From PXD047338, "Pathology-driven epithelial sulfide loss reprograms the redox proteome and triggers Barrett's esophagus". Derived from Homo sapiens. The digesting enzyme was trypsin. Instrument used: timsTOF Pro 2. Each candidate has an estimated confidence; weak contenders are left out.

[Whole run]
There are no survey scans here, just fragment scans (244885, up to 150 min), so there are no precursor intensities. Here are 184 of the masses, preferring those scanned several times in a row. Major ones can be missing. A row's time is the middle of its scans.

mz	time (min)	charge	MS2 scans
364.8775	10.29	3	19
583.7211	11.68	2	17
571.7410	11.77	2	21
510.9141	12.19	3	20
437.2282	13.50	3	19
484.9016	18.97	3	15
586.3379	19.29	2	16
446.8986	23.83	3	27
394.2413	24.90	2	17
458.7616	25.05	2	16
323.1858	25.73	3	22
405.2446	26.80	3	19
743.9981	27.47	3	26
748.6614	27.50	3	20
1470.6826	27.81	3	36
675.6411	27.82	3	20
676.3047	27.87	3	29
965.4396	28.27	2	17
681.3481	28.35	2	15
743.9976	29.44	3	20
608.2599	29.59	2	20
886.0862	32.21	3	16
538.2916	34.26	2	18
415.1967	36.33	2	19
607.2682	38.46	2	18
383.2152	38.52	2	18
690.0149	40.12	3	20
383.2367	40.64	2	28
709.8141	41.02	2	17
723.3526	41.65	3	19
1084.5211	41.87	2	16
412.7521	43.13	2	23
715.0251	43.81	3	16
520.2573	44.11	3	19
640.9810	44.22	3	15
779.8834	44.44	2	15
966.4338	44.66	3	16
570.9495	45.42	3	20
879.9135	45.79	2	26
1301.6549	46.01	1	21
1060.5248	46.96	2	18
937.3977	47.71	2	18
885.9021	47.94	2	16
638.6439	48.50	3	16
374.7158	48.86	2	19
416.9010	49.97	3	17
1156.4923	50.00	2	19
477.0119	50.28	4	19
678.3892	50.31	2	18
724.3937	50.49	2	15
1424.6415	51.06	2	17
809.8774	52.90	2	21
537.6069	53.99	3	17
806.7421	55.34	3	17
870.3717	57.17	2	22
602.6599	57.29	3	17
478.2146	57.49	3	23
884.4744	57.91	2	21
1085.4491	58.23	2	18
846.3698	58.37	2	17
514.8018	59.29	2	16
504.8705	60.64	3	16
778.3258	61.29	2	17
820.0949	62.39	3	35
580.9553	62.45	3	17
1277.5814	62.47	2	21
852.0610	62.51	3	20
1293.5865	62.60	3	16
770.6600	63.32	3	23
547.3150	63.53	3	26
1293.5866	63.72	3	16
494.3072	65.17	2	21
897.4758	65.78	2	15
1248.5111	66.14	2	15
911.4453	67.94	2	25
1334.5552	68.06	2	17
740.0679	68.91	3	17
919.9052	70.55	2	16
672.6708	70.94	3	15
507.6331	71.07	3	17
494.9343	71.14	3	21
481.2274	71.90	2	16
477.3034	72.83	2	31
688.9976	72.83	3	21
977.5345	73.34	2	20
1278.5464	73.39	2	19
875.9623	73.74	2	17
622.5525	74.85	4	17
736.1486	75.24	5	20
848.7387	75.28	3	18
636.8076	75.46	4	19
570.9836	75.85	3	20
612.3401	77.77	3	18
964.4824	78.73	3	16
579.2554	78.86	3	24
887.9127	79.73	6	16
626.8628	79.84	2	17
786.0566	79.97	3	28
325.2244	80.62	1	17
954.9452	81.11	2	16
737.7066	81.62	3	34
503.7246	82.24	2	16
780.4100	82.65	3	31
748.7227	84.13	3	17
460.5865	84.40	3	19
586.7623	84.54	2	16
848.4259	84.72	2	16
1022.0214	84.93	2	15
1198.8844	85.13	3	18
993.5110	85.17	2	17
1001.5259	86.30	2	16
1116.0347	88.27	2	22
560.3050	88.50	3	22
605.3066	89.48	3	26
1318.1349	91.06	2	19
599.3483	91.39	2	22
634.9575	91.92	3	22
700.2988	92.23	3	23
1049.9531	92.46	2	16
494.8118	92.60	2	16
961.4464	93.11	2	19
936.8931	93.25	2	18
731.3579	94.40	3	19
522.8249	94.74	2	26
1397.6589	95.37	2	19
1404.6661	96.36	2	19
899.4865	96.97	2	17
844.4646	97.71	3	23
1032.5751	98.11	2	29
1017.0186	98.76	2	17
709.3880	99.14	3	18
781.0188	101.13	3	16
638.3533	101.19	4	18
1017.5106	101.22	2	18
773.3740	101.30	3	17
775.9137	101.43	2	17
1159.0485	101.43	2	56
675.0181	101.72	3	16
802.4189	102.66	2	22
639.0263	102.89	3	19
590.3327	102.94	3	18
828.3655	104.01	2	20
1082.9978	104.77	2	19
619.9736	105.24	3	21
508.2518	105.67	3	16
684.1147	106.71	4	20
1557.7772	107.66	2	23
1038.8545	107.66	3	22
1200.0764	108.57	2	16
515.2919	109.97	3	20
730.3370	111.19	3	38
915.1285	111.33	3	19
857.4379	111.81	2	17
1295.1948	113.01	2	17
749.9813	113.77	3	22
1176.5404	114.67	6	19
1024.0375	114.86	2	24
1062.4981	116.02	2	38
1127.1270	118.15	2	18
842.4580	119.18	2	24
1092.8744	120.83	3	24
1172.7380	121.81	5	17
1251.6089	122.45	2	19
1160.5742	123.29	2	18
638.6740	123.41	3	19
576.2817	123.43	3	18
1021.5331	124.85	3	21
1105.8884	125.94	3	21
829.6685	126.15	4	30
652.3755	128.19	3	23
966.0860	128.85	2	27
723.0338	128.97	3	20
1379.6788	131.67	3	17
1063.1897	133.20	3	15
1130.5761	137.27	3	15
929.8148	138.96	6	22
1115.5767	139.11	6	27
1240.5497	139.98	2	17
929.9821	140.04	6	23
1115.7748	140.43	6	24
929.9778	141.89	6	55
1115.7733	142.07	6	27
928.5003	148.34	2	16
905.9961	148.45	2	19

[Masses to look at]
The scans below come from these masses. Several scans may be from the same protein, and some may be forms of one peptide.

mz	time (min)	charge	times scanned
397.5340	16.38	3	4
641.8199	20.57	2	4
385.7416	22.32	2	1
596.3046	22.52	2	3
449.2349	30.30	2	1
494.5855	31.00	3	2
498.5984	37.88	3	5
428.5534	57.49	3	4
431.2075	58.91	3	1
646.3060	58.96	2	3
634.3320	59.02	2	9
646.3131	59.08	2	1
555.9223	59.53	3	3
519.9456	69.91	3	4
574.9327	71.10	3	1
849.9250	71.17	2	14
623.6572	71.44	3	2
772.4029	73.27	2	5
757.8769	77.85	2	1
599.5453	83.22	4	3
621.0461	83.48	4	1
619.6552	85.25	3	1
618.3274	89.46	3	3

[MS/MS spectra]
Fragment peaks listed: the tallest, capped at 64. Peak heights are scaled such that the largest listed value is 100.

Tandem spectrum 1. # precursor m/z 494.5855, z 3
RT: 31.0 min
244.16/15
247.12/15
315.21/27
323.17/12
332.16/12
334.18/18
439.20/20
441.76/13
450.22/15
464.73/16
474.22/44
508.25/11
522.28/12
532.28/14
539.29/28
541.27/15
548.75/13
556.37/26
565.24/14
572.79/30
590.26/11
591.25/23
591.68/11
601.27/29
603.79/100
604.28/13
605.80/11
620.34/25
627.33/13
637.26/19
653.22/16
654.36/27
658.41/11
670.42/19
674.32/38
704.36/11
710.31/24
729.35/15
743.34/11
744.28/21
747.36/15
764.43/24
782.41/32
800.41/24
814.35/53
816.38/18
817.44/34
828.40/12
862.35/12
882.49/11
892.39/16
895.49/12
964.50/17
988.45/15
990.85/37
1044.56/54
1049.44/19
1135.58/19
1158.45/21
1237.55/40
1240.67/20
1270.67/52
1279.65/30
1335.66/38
First choice: FKM(diox)PEM(ox)NIKAPK, probability 0.90
From: Neuroblast differentiation-associated protein AHNAK (AHNAK, Q09666)
Peaks accounted for: y(2) at 244.16 | y(5) at 556.37 | y(6) at 670.42 | y(7) at 817.44 | y(9)(2+) at 522.28 | y(10)(2+) at 603.79 | b(3) at 439.20 | b(11) at 1335.66

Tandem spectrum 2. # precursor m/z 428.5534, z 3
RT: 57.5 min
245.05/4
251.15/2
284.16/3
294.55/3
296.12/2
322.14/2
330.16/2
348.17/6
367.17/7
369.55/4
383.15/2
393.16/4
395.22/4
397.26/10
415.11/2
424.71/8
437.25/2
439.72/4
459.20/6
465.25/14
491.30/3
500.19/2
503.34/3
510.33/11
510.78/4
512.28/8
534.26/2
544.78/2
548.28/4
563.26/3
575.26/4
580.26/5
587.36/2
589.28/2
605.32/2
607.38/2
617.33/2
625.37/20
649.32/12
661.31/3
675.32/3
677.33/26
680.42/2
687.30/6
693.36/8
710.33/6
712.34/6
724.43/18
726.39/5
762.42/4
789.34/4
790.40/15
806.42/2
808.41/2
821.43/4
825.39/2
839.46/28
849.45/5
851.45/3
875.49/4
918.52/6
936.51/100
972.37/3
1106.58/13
First choice: ISM(ox)PDVDLHLK, probability 0.90
From: Neuroblast differentiation-associated protein AHNAK (AHNAK, Q09666)
Peaks accounted for: y(3) at 397.26 | y(4) at 510.33 | y(5) at 625.37 | y(6) at 724.43 | y(7) at 839.46 | y(8) at 936.51 | b(3) at 348.17 | b(3)-CH4SO at 284.16 | internal VDLH at 465.25 | internal PDVDLH at 677.33

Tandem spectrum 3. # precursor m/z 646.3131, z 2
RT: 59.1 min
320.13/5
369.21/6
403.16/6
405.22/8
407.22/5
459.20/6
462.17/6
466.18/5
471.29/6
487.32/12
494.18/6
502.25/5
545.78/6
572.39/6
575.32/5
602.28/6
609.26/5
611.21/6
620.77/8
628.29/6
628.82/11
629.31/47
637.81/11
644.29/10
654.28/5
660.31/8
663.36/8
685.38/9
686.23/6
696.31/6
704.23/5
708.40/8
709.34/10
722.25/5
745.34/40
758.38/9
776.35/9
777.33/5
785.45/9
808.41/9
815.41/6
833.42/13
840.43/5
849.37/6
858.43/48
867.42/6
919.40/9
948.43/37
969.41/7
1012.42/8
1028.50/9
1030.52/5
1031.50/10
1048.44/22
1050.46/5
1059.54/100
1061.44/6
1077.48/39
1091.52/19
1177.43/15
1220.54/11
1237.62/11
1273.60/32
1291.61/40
First choice: AEGPEVDVNLPK and an aluminium ion in place of three protons (+23.958 Da), position not fixed by the fragments, probability 0.40
From: Neuroblast differentiation-associated protein AHNAK (AHNAK, Q09666), if the peptide is right
Peaks accounted for: y(4) at 471.29 | y(6) at 709.34 | y(7) at 808.41 | y(10) at 1091.52 | y(11) at 1220.54 | b(7) at 722.25 | b(10) at 1048.44 | y(11)-NH3(2+) at 602.28 | b(5)-H2O at 466.18 | b(7)-H2O at 704.23 | p-NH3(2+) at 637.81 | p at 1291.61

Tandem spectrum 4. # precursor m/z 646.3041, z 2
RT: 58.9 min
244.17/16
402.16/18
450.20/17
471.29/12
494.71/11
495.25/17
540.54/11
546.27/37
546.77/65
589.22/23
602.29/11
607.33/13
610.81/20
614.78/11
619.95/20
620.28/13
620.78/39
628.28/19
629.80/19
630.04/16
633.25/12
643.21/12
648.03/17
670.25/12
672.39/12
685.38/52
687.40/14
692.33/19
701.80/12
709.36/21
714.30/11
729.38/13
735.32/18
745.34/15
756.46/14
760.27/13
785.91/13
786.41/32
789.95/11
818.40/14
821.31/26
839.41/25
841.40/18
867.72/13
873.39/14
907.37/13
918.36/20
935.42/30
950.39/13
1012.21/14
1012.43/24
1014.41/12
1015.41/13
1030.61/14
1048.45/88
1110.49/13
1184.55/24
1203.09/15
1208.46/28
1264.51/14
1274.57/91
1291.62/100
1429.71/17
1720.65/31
First choice: AEGPEVDVNLPK with an aluminium ion in place of three protons (+23.958 Da); the site is not settled, probability 0.25
From: Neuroblast differentiation-associated protein AHNAK (AHNAK, Q09666), if the peptide is right
Peaks accounted for: y(2) at 244.17 | y(4) at 471.29 | y(6) at 685.38 | y(10)(2+) at 546.27 | b(8) at 821.31 | b(10) at 1048.45 | y(11)-NH3(2+) at 602.29 | b(6)-H2O at 589.22

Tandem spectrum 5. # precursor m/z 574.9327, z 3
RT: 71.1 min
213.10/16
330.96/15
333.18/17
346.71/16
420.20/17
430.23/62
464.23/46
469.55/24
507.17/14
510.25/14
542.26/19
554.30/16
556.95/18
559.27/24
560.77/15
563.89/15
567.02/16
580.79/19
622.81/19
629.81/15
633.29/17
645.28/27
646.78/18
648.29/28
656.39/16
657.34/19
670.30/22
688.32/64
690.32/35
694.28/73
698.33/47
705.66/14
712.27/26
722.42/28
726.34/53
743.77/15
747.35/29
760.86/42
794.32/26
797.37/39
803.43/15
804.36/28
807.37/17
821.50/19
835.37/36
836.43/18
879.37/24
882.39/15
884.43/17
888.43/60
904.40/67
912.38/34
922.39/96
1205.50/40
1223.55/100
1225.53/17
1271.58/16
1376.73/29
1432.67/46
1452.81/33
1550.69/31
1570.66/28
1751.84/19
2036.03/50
First choice: IDVTAPDVSIEEPEGK plus an aluminium ion in place of three protons (+23.958 Da), site not determined, probability 0.90
From: Neuroblast differentiation-associated protein AHNAK (AHNAK, Q09666)
Peaks accounted for: y(3) at 333.18 | y(4) at 430.23 | y(5) at 559.27 | y(6) at 688.32 | y(8) at 888.43 | y(11) at 1223.55 | y(13)(2+) at 698.33 | b(8) at 835.37 | b(9) at 922.39 | y(6)-H2O at 670.30 | b(9)-H2O at 904.40

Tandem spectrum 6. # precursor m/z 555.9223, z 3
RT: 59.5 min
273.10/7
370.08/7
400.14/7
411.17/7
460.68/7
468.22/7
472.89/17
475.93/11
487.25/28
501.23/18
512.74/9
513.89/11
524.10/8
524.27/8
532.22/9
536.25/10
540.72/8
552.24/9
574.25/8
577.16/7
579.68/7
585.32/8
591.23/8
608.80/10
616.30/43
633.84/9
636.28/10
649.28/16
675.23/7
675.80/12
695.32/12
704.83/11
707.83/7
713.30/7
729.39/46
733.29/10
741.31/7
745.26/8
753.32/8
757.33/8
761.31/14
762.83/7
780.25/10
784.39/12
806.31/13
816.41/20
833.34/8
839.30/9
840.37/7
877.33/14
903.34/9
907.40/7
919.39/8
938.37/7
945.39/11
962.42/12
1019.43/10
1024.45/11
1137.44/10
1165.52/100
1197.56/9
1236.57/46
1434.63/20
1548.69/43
First choice: VDTNAPDLSLEGPEGK with an aluminium ion in place of three protons (+23.958 Da) (unlocalised), probability 0.40
From: Neuroblast differentiation-associated protein AHNAK (AHNAK, Q09666), if the peptide is right
Peaks accounted for: y(5) at 487.25 | y(6) at 616.30 | y(7) at 729.39 | y(8) at 816.41 | y(11) at 1165.52 | y(12) at 1236.57 | y(13)(2+) at 675.80 | b(5) at 501.23 | y(14)-NH3 at 1434.63 | y(15)-H2O at 1548.69 | b(8)-NH3 at 833.34 | b(9)-H2O at 919.39

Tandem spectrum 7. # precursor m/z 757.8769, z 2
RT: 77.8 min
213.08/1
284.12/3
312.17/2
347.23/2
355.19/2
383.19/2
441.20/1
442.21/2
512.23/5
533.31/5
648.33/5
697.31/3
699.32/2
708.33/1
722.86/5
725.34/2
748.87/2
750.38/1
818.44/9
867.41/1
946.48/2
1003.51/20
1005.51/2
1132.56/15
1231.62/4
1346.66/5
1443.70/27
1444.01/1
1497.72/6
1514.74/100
First choice: APDVEGQGLDWSLK, probability 0.99
From: Neuroblast differentiation-associated protein AHNAK (AHNAK, Q09666)
Peaks accounted for: y(3) at 347.23 | y(4) at 533.31 | y(5) at 648.33 | y(7) at 818.44 | y(9) at 1003.51 | y(10) at 1132.56 | y(11) at 1231.62 | y(12) at 1346.66 | y(13) at 1443.70 | b(3) at 284.12 | b(4) at 383.19 | b(5) at 512.23 | b(7) at 697.31 | b(9) at 867.41 | p-H2O(2+) at 748.87 | p at 1514.74 | internal PD at 213.08 | internal PDVE at 441.20

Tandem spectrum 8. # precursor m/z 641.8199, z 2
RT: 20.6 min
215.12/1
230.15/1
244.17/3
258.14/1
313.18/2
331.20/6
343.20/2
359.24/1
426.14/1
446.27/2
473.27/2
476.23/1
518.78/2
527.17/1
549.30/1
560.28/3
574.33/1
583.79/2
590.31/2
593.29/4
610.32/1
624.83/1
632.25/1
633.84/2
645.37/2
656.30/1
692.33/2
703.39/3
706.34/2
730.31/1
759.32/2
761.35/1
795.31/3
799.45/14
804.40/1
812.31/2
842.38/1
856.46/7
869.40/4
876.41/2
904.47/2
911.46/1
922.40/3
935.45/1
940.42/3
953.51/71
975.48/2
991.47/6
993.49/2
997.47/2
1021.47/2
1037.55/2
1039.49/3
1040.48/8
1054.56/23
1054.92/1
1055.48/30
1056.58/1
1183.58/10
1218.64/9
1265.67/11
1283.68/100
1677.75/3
First choice: VKGEYDM(ox)TVPK, probability 0.99
From: Neuroblast differentiation-associated protein AHNAK (AHNAK, Q09666)
Peaks accounted for: y(2) at 244.17 | y(6) at 706.34 | y(7) at 869.40 | y(9) at 1055.48 | y(10) at 1183.58 | b(6) at 692.33 | b(8) at 940.42 | b(9) at 1039.49 | y(10)-NH3(2+) at 583.79 | b(5)-NH3 at 560.28 | b(8)-H2O at 922.40 | b(9)-CH4SO at 975.48 | b(9)-H2O at 1021.47

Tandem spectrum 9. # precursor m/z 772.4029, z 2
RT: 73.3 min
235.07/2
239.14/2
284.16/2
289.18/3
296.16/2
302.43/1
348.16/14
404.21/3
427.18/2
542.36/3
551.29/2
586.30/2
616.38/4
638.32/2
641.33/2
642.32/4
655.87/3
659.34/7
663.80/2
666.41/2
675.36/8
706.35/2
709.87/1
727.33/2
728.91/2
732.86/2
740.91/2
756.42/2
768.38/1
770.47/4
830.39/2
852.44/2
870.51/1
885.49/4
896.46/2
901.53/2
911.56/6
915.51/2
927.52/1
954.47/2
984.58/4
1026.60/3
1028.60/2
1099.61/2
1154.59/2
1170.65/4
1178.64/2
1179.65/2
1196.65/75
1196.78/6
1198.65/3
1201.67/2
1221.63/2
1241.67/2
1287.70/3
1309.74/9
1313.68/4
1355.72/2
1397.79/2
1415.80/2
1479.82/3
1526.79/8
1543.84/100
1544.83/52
First choice: M(ox)SLPDVDLDLKGPK, probability 0.99
From: Neuroblast differentiation-associated protein AHNAK (AHNAK, Q09666)
Peaks accounted for: y(5) at 542.36 | y(7) at 770.47 | y(8) at 885.49 | y(9) at 984.58 | y(10) at 1099.61 | y(11) at 1196.65 | y(12) at 1309.74 | b(2) at 235.07 | b(3) at 348.16 | y(3)-NH3 at 284.16 | y(11)-H2O at 1178.64 | y(11)-NH3 at 1179.65 | b(12)-NH3(2+) at 642.32

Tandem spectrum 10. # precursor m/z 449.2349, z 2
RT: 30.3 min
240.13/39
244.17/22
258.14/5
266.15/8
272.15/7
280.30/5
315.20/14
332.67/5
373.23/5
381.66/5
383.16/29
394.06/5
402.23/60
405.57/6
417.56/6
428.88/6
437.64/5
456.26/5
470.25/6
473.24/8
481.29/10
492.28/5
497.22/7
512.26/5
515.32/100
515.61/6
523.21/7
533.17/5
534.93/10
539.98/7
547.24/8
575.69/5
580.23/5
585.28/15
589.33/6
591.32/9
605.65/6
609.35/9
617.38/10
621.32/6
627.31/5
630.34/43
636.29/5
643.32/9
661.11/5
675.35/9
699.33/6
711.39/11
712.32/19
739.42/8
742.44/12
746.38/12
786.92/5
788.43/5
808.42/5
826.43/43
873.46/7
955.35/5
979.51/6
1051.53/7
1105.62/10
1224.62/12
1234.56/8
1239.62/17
First choice: AN(-nh3)VDISAPK, probability 0.75
From: Neuroblast differentiation-associated protein AHNAK (AHNAK, Q09666), if the peptide is right
Peaks accounted for: y(2) at 244.17 | y(3) at 315.20 | y(4) at 402.23 | y(5) at 515.32 | y(6) at 630.34 | y(8) at 826.43 | b(4) at 383.16 | y(7)-H2O at 711.39 | y(8)-H2O at 808.42 | a(3) at 240.13

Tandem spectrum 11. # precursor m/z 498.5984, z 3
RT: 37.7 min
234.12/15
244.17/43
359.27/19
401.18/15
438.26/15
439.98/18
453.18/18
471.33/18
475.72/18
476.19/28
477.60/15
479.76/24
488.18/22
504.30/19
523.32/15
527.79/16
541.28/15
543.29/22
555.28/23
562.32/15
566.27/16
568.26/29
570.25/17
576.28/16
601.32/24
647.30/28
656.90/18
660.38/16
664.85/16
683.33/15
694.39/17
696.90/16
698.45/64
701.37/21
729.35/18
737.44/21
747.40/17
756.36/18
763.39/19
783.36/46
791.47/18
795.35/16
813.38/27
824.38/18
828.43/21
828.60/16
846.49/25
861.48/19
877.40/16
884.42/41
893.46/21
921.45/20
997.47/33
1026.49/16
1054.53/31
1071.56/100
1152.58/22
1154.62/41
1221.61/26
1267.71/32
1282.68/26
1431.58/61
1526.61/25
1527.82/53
First choice: FKMPEM(diox)NIKVPK, probability 0.40
From: Neuroblast differentiation-associated protein AHNAK (AHNAK, Q09666), if the peptide is right
Peaks accounted for: y(2) at 244.17 | y(4) at 471.33 | y(6) at 698.45 | y(7) at 861.48 | b(9)(2+) at 576.28 | y(11)-H2O(2+) at 664.85 | p(2+) at 747.40

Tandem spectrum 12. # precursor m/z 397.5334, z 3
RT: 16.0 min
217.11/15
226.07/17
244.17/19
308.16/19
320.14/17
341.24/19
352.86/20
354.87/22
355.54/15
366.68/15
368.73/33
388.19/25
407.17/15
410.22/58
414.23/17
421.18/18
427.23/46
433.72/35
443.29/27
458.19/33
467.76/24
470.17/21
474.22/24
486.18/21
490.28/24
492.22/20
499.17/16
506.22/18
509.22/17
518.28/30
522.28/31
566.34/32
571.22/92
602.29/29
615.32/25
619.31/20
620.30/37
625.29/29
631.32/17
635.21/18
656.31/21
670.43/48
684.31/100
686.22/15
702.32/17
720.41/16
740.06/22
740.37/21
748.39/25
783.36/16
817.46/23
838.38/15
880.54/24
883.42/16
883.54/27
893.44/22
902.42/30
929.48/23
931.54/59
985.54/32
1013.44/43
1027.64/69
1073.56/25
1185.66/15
First choice: M(ox)PEM(ox)NIKAPK, probability 0.90
From: Neuroblast differentiation-associated protein AHNAK (AHNAK, Q09666)
Peaks accounted for: y(4) at 443.29 | y(7) at 817.46 | y(9)(2+) at 522.28 | b(5) at 635.21 | b(8)(2+) at 474.22 | y(8)-NH3 at 929.48 | y(9)-CH4SO(2+) at 490.28 | b(5)-CH4SO at 571.22

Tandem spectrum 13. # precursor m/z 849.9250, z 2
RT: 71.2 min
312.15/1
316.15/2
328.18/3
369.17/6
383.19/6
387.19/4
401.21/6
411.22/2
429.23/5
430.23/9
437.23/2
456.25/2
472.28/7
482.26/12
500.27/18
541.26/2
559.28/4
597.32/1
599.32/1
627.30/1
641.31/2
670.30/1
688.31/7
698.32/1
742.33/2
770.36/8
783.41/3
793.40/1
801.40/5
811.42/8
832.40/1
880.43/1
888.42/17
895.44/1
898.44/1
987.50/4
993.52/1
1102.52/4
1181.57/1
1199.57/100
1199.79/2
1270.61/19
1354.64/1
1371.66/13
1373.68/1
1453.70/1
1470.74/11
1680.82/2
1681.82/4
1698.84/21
Against scan 5, this peptide measures about 23.94 Da lighter. Shared peaks include scan 5's y(4), y(5), y(6) and y(8). Moved by the same mass: that scan's b(8) to 811.42, b(9) to 898.44.
First choice: IDVTAPDVSIEEPEGK, probability 0.99
From: Neuroblast differentiation-associated protein AHNAK (AHNAK, Q09666)
Peaks accounted for: y(4) at 430.23 | y(5) at 559.28 | y(6) at 688.31 | y(7) at 801.40 | y(8) at 888.42 | y(9) at 987.50 | y(10) at 1102.52 | y(11) at 1199.57 | y(12) at 1270.61 | y(13) at 1371.66 | y(14) at 1470.74 | b(3) at 328.18 | b(4) at 429.23 | b(5) at 500.27 | b(6) at 597.32 | b(8) at 811.42 | b(9) at 898.44 | y(3)-NH3 at 316.15 | y(5)-H2O at 541.26 | y(6)-H2O at 670.30 | y(11)-H2O at 1181.57 | y(12)-NH3(2+) at 627.30 | y(13)-NH3 at 1354.64 | y(14)-NH3 at 1453.70 | b(4)-H2O at 411.22 | b(5)-H2O at 482.26 | b(8)-H2O at 793.40 | b(9)-H2O at 880.43 | b(10)-H2O at 993.52 | a(5) at 472.28 | p at 1698.84 | internal APDV at 383.19 | internal DVTA at 387.19 | internal PDVSIE at 641.31

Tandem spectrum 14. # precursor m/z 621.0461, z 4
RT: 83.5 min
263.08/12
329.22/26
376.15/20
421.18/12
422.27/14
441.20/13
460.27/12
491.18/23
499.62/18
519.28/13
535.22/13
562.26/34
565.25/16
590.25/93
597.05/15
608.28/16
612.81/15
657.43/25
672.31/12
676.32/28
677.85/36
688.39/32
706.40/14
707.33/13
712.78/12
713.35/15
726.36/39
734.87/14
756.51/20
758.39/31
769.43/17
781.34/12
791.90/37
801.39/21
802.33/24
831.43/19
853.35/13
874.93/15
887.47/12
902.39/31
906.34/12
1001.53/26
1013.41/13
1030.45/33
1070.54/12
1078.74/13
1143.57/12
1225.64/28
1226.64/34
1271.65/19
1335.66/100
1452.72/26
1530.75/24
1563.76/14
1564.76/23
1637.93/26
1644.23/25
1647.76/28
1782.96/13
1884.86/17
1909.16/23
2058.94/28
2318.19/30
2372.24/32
First choice: M(ox)DIDVPDVEVQGPDWHLKM(ox)PK, probability 0.90
From: Neuroblast differentiation-associated protein AHNAK (AHNAK, Q09666)
Peaks accounted for: y(6) at 769.43 | y(8) at 1070.54 | y(10)(2+) at 612.81 | b(4) at 491.18 | b(5) at 590.25 | b(7) at 802.33 | y(11)-NH3 at 1335.66 | y(13)-NH3 at 1563.76 | y(14)-H2O(2+) at 831.43 | internal PDVE at 441.20 | y(13)-NH3 13C at 1564.76

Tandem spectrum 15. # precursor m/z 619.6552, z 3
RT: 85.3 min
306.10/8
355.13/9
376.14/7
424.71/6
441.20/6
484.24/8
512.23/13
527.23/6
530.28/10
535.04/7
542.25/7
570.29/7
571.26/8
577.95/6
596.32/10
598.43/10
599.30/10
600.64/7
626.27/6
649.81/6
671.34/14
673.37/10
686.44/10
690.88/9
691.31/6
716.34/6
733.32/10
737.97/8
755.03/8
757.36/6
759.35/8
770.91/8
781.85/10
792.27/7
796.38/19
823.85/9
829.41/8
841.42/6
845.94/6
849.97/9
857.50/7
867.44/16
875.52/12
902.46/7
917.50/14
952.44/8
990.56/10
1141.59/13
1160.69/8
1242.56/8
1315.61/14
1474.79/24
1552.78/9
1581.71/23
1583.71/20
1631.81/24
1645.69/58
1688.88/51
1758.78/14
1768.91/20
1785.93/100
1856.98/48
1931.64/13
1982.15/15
First choice: none found

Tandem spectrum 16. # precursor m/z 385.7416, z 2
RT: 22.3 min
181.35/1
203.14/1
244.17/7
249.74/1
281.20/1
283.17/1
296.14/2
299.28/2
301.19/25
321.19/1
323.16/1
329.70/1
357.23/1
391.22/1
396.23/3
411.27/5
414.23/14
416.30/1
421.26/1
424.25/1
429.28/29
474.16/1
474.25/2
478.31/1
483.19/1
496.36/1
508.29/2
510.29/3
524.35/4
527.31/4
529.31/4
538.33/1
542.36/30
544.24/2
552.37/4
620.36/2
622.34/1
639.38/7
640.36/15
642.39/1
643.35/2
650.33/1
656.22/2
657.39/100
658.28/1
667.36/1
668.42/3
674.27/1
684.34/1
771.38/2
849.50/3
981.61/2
First choice: LDLKGPK, probability 0.35 / IDIKGPK, probability 0.30 / LDIKGPK, probability 0.30
I/L variants: identical fragment masses.
From: Neuroblast differentiation-associated protein AHNAK (AHNAK, Q09666) (or a close relative)
Peaks accounted for under the best match: y(2) at 244.17 | y(3) at 301.19 | y(4) at 429.28 | y(5) at 542.36 | y(6) at 657.39 | b(5) at 527.31 | y(4)-H2O at 411.27 | y(6)-H2O at 639.38 | y(6)-NH3 at 640.36 | b(5)-NH3 at 510.29 | internal DLKG at 414.23

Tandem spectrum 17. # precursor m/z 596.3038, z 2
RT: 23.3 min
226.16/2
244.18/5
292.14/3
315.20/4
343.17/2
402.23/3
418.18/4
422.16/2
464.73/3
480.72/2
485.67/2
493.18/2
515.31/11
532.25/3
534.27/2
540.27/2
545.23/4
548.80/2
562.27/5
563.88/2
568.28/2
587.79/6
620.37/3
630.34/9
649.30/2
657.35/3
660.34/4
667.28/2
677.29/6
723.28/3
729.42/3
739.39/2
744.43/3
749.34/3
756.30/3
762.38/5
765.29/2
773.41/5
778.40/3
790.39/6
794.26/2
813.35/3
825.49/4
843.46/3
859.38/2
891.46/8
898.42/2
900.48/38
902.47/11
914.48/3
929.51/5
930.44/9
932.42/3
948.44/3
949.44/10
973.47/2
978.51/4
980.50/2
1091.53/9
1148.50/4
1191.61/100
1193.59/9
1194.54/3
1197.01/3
First choice: M(diox)KGNVDISAPK, probability 0.90
From: Neuroblast differentiation-associated protein AHNAK (AHNAK, Q09666)
Peaks accounted for: y(3) at 315.20 | y(4) at 402.23 | y(5) at 515.31 | y(6) at 630.34 | y(7) at 729.42 | y(8) at 843.46 | y(9) at 900.48 | b(5) at 562.27 | b(6) at 677.29 | b(7) at 790.39 | b(9) at 948.44 | b(5)-NH3 at 545.23 | b(8)-H2O at 859.38 | b(9)-H2O at 930.44 | a(5) at 534.27 | a(6) at 649.30 | a(7) at 762.38 | p-NH3(2+) at 587.79

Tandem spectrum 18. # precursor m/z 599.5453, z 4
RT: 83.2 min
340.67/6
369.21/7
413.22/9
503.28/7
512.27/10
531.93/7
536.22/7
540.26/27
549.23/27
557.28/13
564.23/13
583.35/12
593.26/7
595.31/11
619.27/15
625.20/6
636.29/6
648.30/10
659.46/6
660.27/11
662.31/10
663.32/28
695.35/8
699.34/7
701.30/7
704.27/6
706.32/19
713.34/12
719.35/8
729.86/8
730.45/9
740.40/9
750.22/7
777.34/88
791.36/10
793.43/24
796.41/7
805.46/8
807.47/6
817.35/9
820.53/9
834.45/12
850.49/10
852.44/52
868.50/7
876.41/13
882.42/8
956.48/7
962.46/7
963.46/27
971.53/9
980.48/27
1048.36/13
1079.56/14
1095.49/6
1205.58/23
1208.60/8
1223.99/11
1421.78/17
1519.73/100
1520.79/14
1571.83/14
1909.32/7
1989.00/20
First choice: SAKM(ox)DIDVPDVEVQGPDWHLK, probability 0.90
From: Neuroblast differentiation-associated protein AHNAK (AHNAK, Q09666)
Peaks accounted for: y(7) at 852.44 | y(8) at 980.48 | y(9) at 1079.56 | y(10) at 1208.60 | y(13) at 1519.73 | b(5) at 549.23 | b(6) at 662.31 | b(7) at 777.34 | b(8) at 876.41 | y(8)-H2O at 962.46 | y(8)-NH3 at 963.46 | b(10)-NH3(2+) at 536.22 | b(13)-H2O(2+) at 699.34 | internal PDVEV at 540.26

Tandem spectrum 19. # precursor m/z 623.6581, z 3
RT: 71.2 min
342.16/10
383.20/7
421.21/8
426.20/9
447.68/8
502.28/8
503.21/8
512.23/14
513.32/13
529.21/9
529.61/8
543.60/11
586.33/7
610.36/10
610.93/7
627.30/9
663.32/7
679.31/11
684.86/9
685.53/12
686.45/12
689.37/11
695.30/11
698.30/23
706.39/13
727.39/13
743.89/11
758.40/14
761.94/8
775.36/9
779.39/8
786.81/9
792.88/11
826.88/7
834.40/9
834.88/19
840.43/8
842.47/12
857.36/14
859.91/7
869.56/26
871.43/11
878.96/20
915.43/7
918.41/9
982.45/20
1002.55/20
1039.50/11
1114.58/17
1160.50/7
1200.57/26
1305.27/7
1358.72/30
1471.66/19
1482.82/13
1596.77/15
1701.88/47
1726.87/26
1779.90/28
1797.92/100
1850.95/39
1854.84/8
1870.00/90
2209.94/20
First choice: unidentified

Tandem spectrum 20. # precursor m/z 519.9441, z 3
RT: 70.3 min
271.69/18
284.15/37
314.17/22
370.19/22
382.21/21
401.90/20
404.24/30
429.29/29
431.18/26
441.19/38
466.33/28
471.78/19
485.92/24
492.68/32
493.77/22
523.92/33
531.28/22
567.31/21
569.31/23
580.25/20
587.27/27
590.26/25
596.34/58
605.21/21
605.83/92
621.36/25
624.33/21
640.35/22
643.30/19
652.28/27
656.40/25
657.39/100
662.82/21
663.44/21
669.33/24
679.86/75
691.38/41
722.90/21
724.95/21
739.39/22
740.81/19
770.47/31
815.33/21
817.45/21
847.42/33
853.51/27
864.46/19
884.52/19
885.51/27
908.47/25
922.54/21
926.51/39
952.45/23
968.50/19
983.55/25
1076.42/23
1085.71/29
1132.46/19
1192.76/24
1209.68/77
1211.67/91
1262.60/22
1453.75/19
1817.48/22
First choice: unassigned

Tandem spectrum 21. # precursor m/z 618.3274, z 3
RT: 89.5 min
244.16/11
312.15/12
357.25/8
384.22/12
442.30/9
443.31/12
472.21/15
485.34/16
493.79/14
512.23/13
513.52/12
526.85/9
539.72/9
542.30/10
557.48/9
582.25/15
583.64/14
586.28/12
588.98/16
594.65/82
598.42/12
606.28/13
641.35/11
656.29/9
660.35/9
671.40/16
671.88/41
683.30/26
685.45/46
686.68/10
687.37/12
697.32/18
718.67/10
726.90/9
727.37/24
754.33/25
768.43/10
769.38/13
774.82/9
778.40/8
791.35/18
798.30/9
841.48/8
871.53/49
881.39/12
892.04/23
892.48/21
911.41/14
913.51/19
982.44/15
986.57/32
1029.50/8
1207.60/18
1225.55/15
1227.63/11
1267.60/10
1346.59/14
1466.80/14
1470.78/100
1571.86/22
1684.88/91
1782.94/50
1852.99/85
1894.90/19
Relative to scan 7, this peptide measures about 338.22 Da heavier. Recurring here: scan 7's b(5) and b(7). Moved by the same mass: that scan's y(3) to 685.45 (y(6) here), y(4) to 871.53 (y(7) here), y(5) to 986.57 (y(8) here), y(10) to 1470.78 (y(13) here), y(12) to 1684.88 (y(15) here).
First choice: APDVEGQGLDWSLKIPK, probability 0.99
From: Neuroblast differentiation-associated protein AHNAK (AHNAK, Q09666)
Peaks accounted for: y(2) at 244.16 | y(3) at 357.25 | y(4) at 485.34 | y(5) at 598.42 | y(6) at 685.45 | y(7) at 871.53 | y(8) at 986.57 | y(8)(2+) at 493.79 | y(13) at 1470.78 | y(15) at 1684.88 | y(16)(3+) at 594.65 | b(5) at 512.23 | b(7) at 697.32 | b(8) at 754.33 | b(10) at 982.44 | y(13)-H2O(2+) at 726.90 | y(13)-NH3(2+) at 727.37 | internal PDV at 312.15

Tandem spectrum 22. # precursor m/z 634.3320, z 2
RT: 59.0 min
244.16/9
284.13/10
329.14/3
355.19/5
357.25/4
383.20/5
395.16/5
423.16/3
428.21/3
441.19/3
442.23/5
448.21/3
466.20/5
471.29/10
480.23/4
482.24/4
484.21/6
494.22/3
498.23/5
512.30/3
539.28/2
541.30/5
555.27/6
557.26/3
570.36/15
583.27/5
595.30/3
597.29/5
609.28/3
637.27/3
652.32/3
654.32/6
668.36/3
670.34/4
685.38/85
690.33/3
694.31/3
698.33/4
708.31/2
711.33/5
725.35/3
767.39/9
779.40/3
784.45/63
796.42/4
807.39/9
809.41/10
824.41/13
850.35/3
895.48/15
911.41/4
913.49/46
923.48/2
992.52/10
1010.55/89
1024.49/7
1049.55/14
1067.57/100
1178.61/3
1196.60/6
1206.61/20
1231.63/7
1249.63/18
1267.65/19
First choice: AEGPEVDVNLPK, probability 0.99
From: Neuroblast differentiation-associated protein AHNAK (AHNAK, Q09666)
Peaks accounted for: y(2) at 244.16 | y(3) at 357.25 | y(4) at 471.29 | y(5) at 570.36 | y(6) at 685.38 | y(7) at 784.45 | y(8) at 913.49 | y(9) at 1010.55 | y(10) at 1067.57 | y(11) at 1196.60 | b(6) at 583.27 | b(9) at 911.41 | b(10) at 1024.49 | y(6)-NH3 at 668.36 | y(8)-H2O at 895.48 | y(10)-H2O at 1049.55 | y(11)-H2O at 1178.61 | a(6) at 555.27 | p at 1267.65 | internal DVN at 329.14 | internal VDVN at 428.21 | internal PEVD at 441.19 | internal DVNL at 442.23

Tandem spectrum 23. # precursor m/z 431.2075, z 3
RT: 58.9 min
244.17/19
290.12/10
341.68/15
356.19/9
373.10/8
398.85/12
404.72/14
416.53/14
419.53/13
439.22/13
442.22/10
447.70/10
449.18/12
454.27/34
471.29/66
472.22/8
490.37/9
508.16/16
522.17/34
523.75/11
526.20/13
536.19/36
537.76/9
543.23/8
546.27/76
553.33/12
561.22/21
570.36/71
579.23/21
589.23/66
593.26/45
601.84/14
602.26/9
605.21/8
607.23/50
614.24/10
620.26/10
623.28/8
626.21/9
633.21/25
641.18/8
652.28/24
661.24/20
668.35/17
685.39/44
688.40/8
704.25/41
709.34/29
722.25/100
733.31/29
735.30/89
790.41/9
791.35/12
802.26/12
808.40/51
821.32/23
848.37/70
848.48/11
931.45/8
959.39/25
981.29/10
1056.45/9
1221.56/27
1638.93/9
First choice: AEGPEVDVNLPK, carrying an aluminium ion in place of three protons (+23.958 Da) at an undetermined site, probability 0.40
From: Neuroblast differentiation-associated protein AHNAK (AHNAK, Q09666), if the peptide is right
Peaks accounted for: y(4) at 471.29 | y(5) at 570.36 | y(6) at 685.39 | y(10)(2+) at 546.27 | b(5) at 508.16 | b(6) at 607.23 | b(7) at 722.25 | b(8) at 821.32 | y(4)-NH3 at 454.27 | y(5)-NH3 at 553.33 | y(6)-NH3 at 668.35 | y(10)-NH3(2+) at 537.76 | y(11)-NH3(2+) at 602.26 | b(7)-H2O at 704.25 | a(6) at 579.23 | internal DVNL at 442.22

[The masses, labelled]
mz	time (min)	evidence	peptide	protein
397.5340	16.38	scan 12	M(ox)PEM(ox)NIKAPK	AHNAK
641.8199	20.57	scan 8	VKGEYDM(ox)TVPK	AHNAK
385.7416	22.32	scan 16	LDLKGPK (I or L uncertain)	AHNAK (or a close relative)
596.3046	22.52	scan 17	M(diox)KGNVDISAPK	AHNAK
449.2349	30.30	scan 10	AN(-nh3)VDISAPK (uncertain)	AHNAK, if the peptide is right
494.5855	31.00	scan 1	FKM(diox)PEM(ox)NIKAPK	AHNAK
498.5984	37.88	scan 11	FKMPEM(diox)NIKVPK (only a guess)	AHNAK, if the peptide is right
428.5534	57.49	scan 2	ISM(ox)PDVDLHLK	AHNAK
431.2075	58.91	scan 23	AEGPEVDVNLPK + an aluminium ion in place of three protons (+23.958 Da) (site open) (only a guess)	AHNAK, if the peptide is right
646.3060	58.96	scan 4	AEGPEVDVNLPK and an aluminium ion in place of three protons (+23.958 Da), position not fixed by the fragments (only a guess)	AHNAK, if the peptide is right
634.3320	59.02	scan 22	AEGPEVDVNLPK	AHNAK
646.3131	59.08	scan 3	AEGPEVDVNLPK + an aluminium ion in place of three protons (+23.958 Da) (site open) (only a guess)	AHNAK, if the peptide is right
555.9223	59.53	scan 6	VDTNAPDLSLEGPEGK and an aluminium ion in place of three protons (+23.958 Da), position not fixed by the fragments (only a guess)	AHNAK, if the peptide is right
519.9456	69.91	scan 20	unknown	-
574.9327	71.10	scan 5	IDVTAPDVSIEEPEGK with an aluminium ion in place of three protons (+23.958 Da) (unlocalised)	AHNAK
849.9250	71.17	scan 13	IDVTAPDVSIEEPEGK	AHNAK
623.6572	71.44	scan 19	unknown	-
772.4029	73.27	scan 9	M(ox)SLPDVDLDLKGPK	AHNAK
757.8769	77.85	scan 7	APDVEGQGLDWSLK	AHNAK
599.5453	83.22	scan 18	SAKM(ox)DIDVPDVEVQGPDWHLK	AHNAK
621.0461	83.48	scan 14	M(ox)DIDVPDVEVQGPDWHLKM(ox)PK	AHNAK
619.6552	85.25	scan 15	unknown	-
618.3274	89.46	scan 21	APDVEGQGLDWSLKIPK	AHNAK

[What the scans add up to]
- Scans 1, 2, 5, 7, 8, 9, 12, 13, 14, 16, 17, 18, 21 and 22: 13 peptides of Neuroblast differentiation-associated protein AHNAK (AHNAK, Q09666). These scans cover residues 764-775, 785-800, 818-828, 856-879, 934-945, 960-970, 1067-1091 and 1112-1128 of its 5890 residues. 1 of the peptides could also come from a close relative. Scans 3, 4, 6, 10, 11 and 23 may belong here too.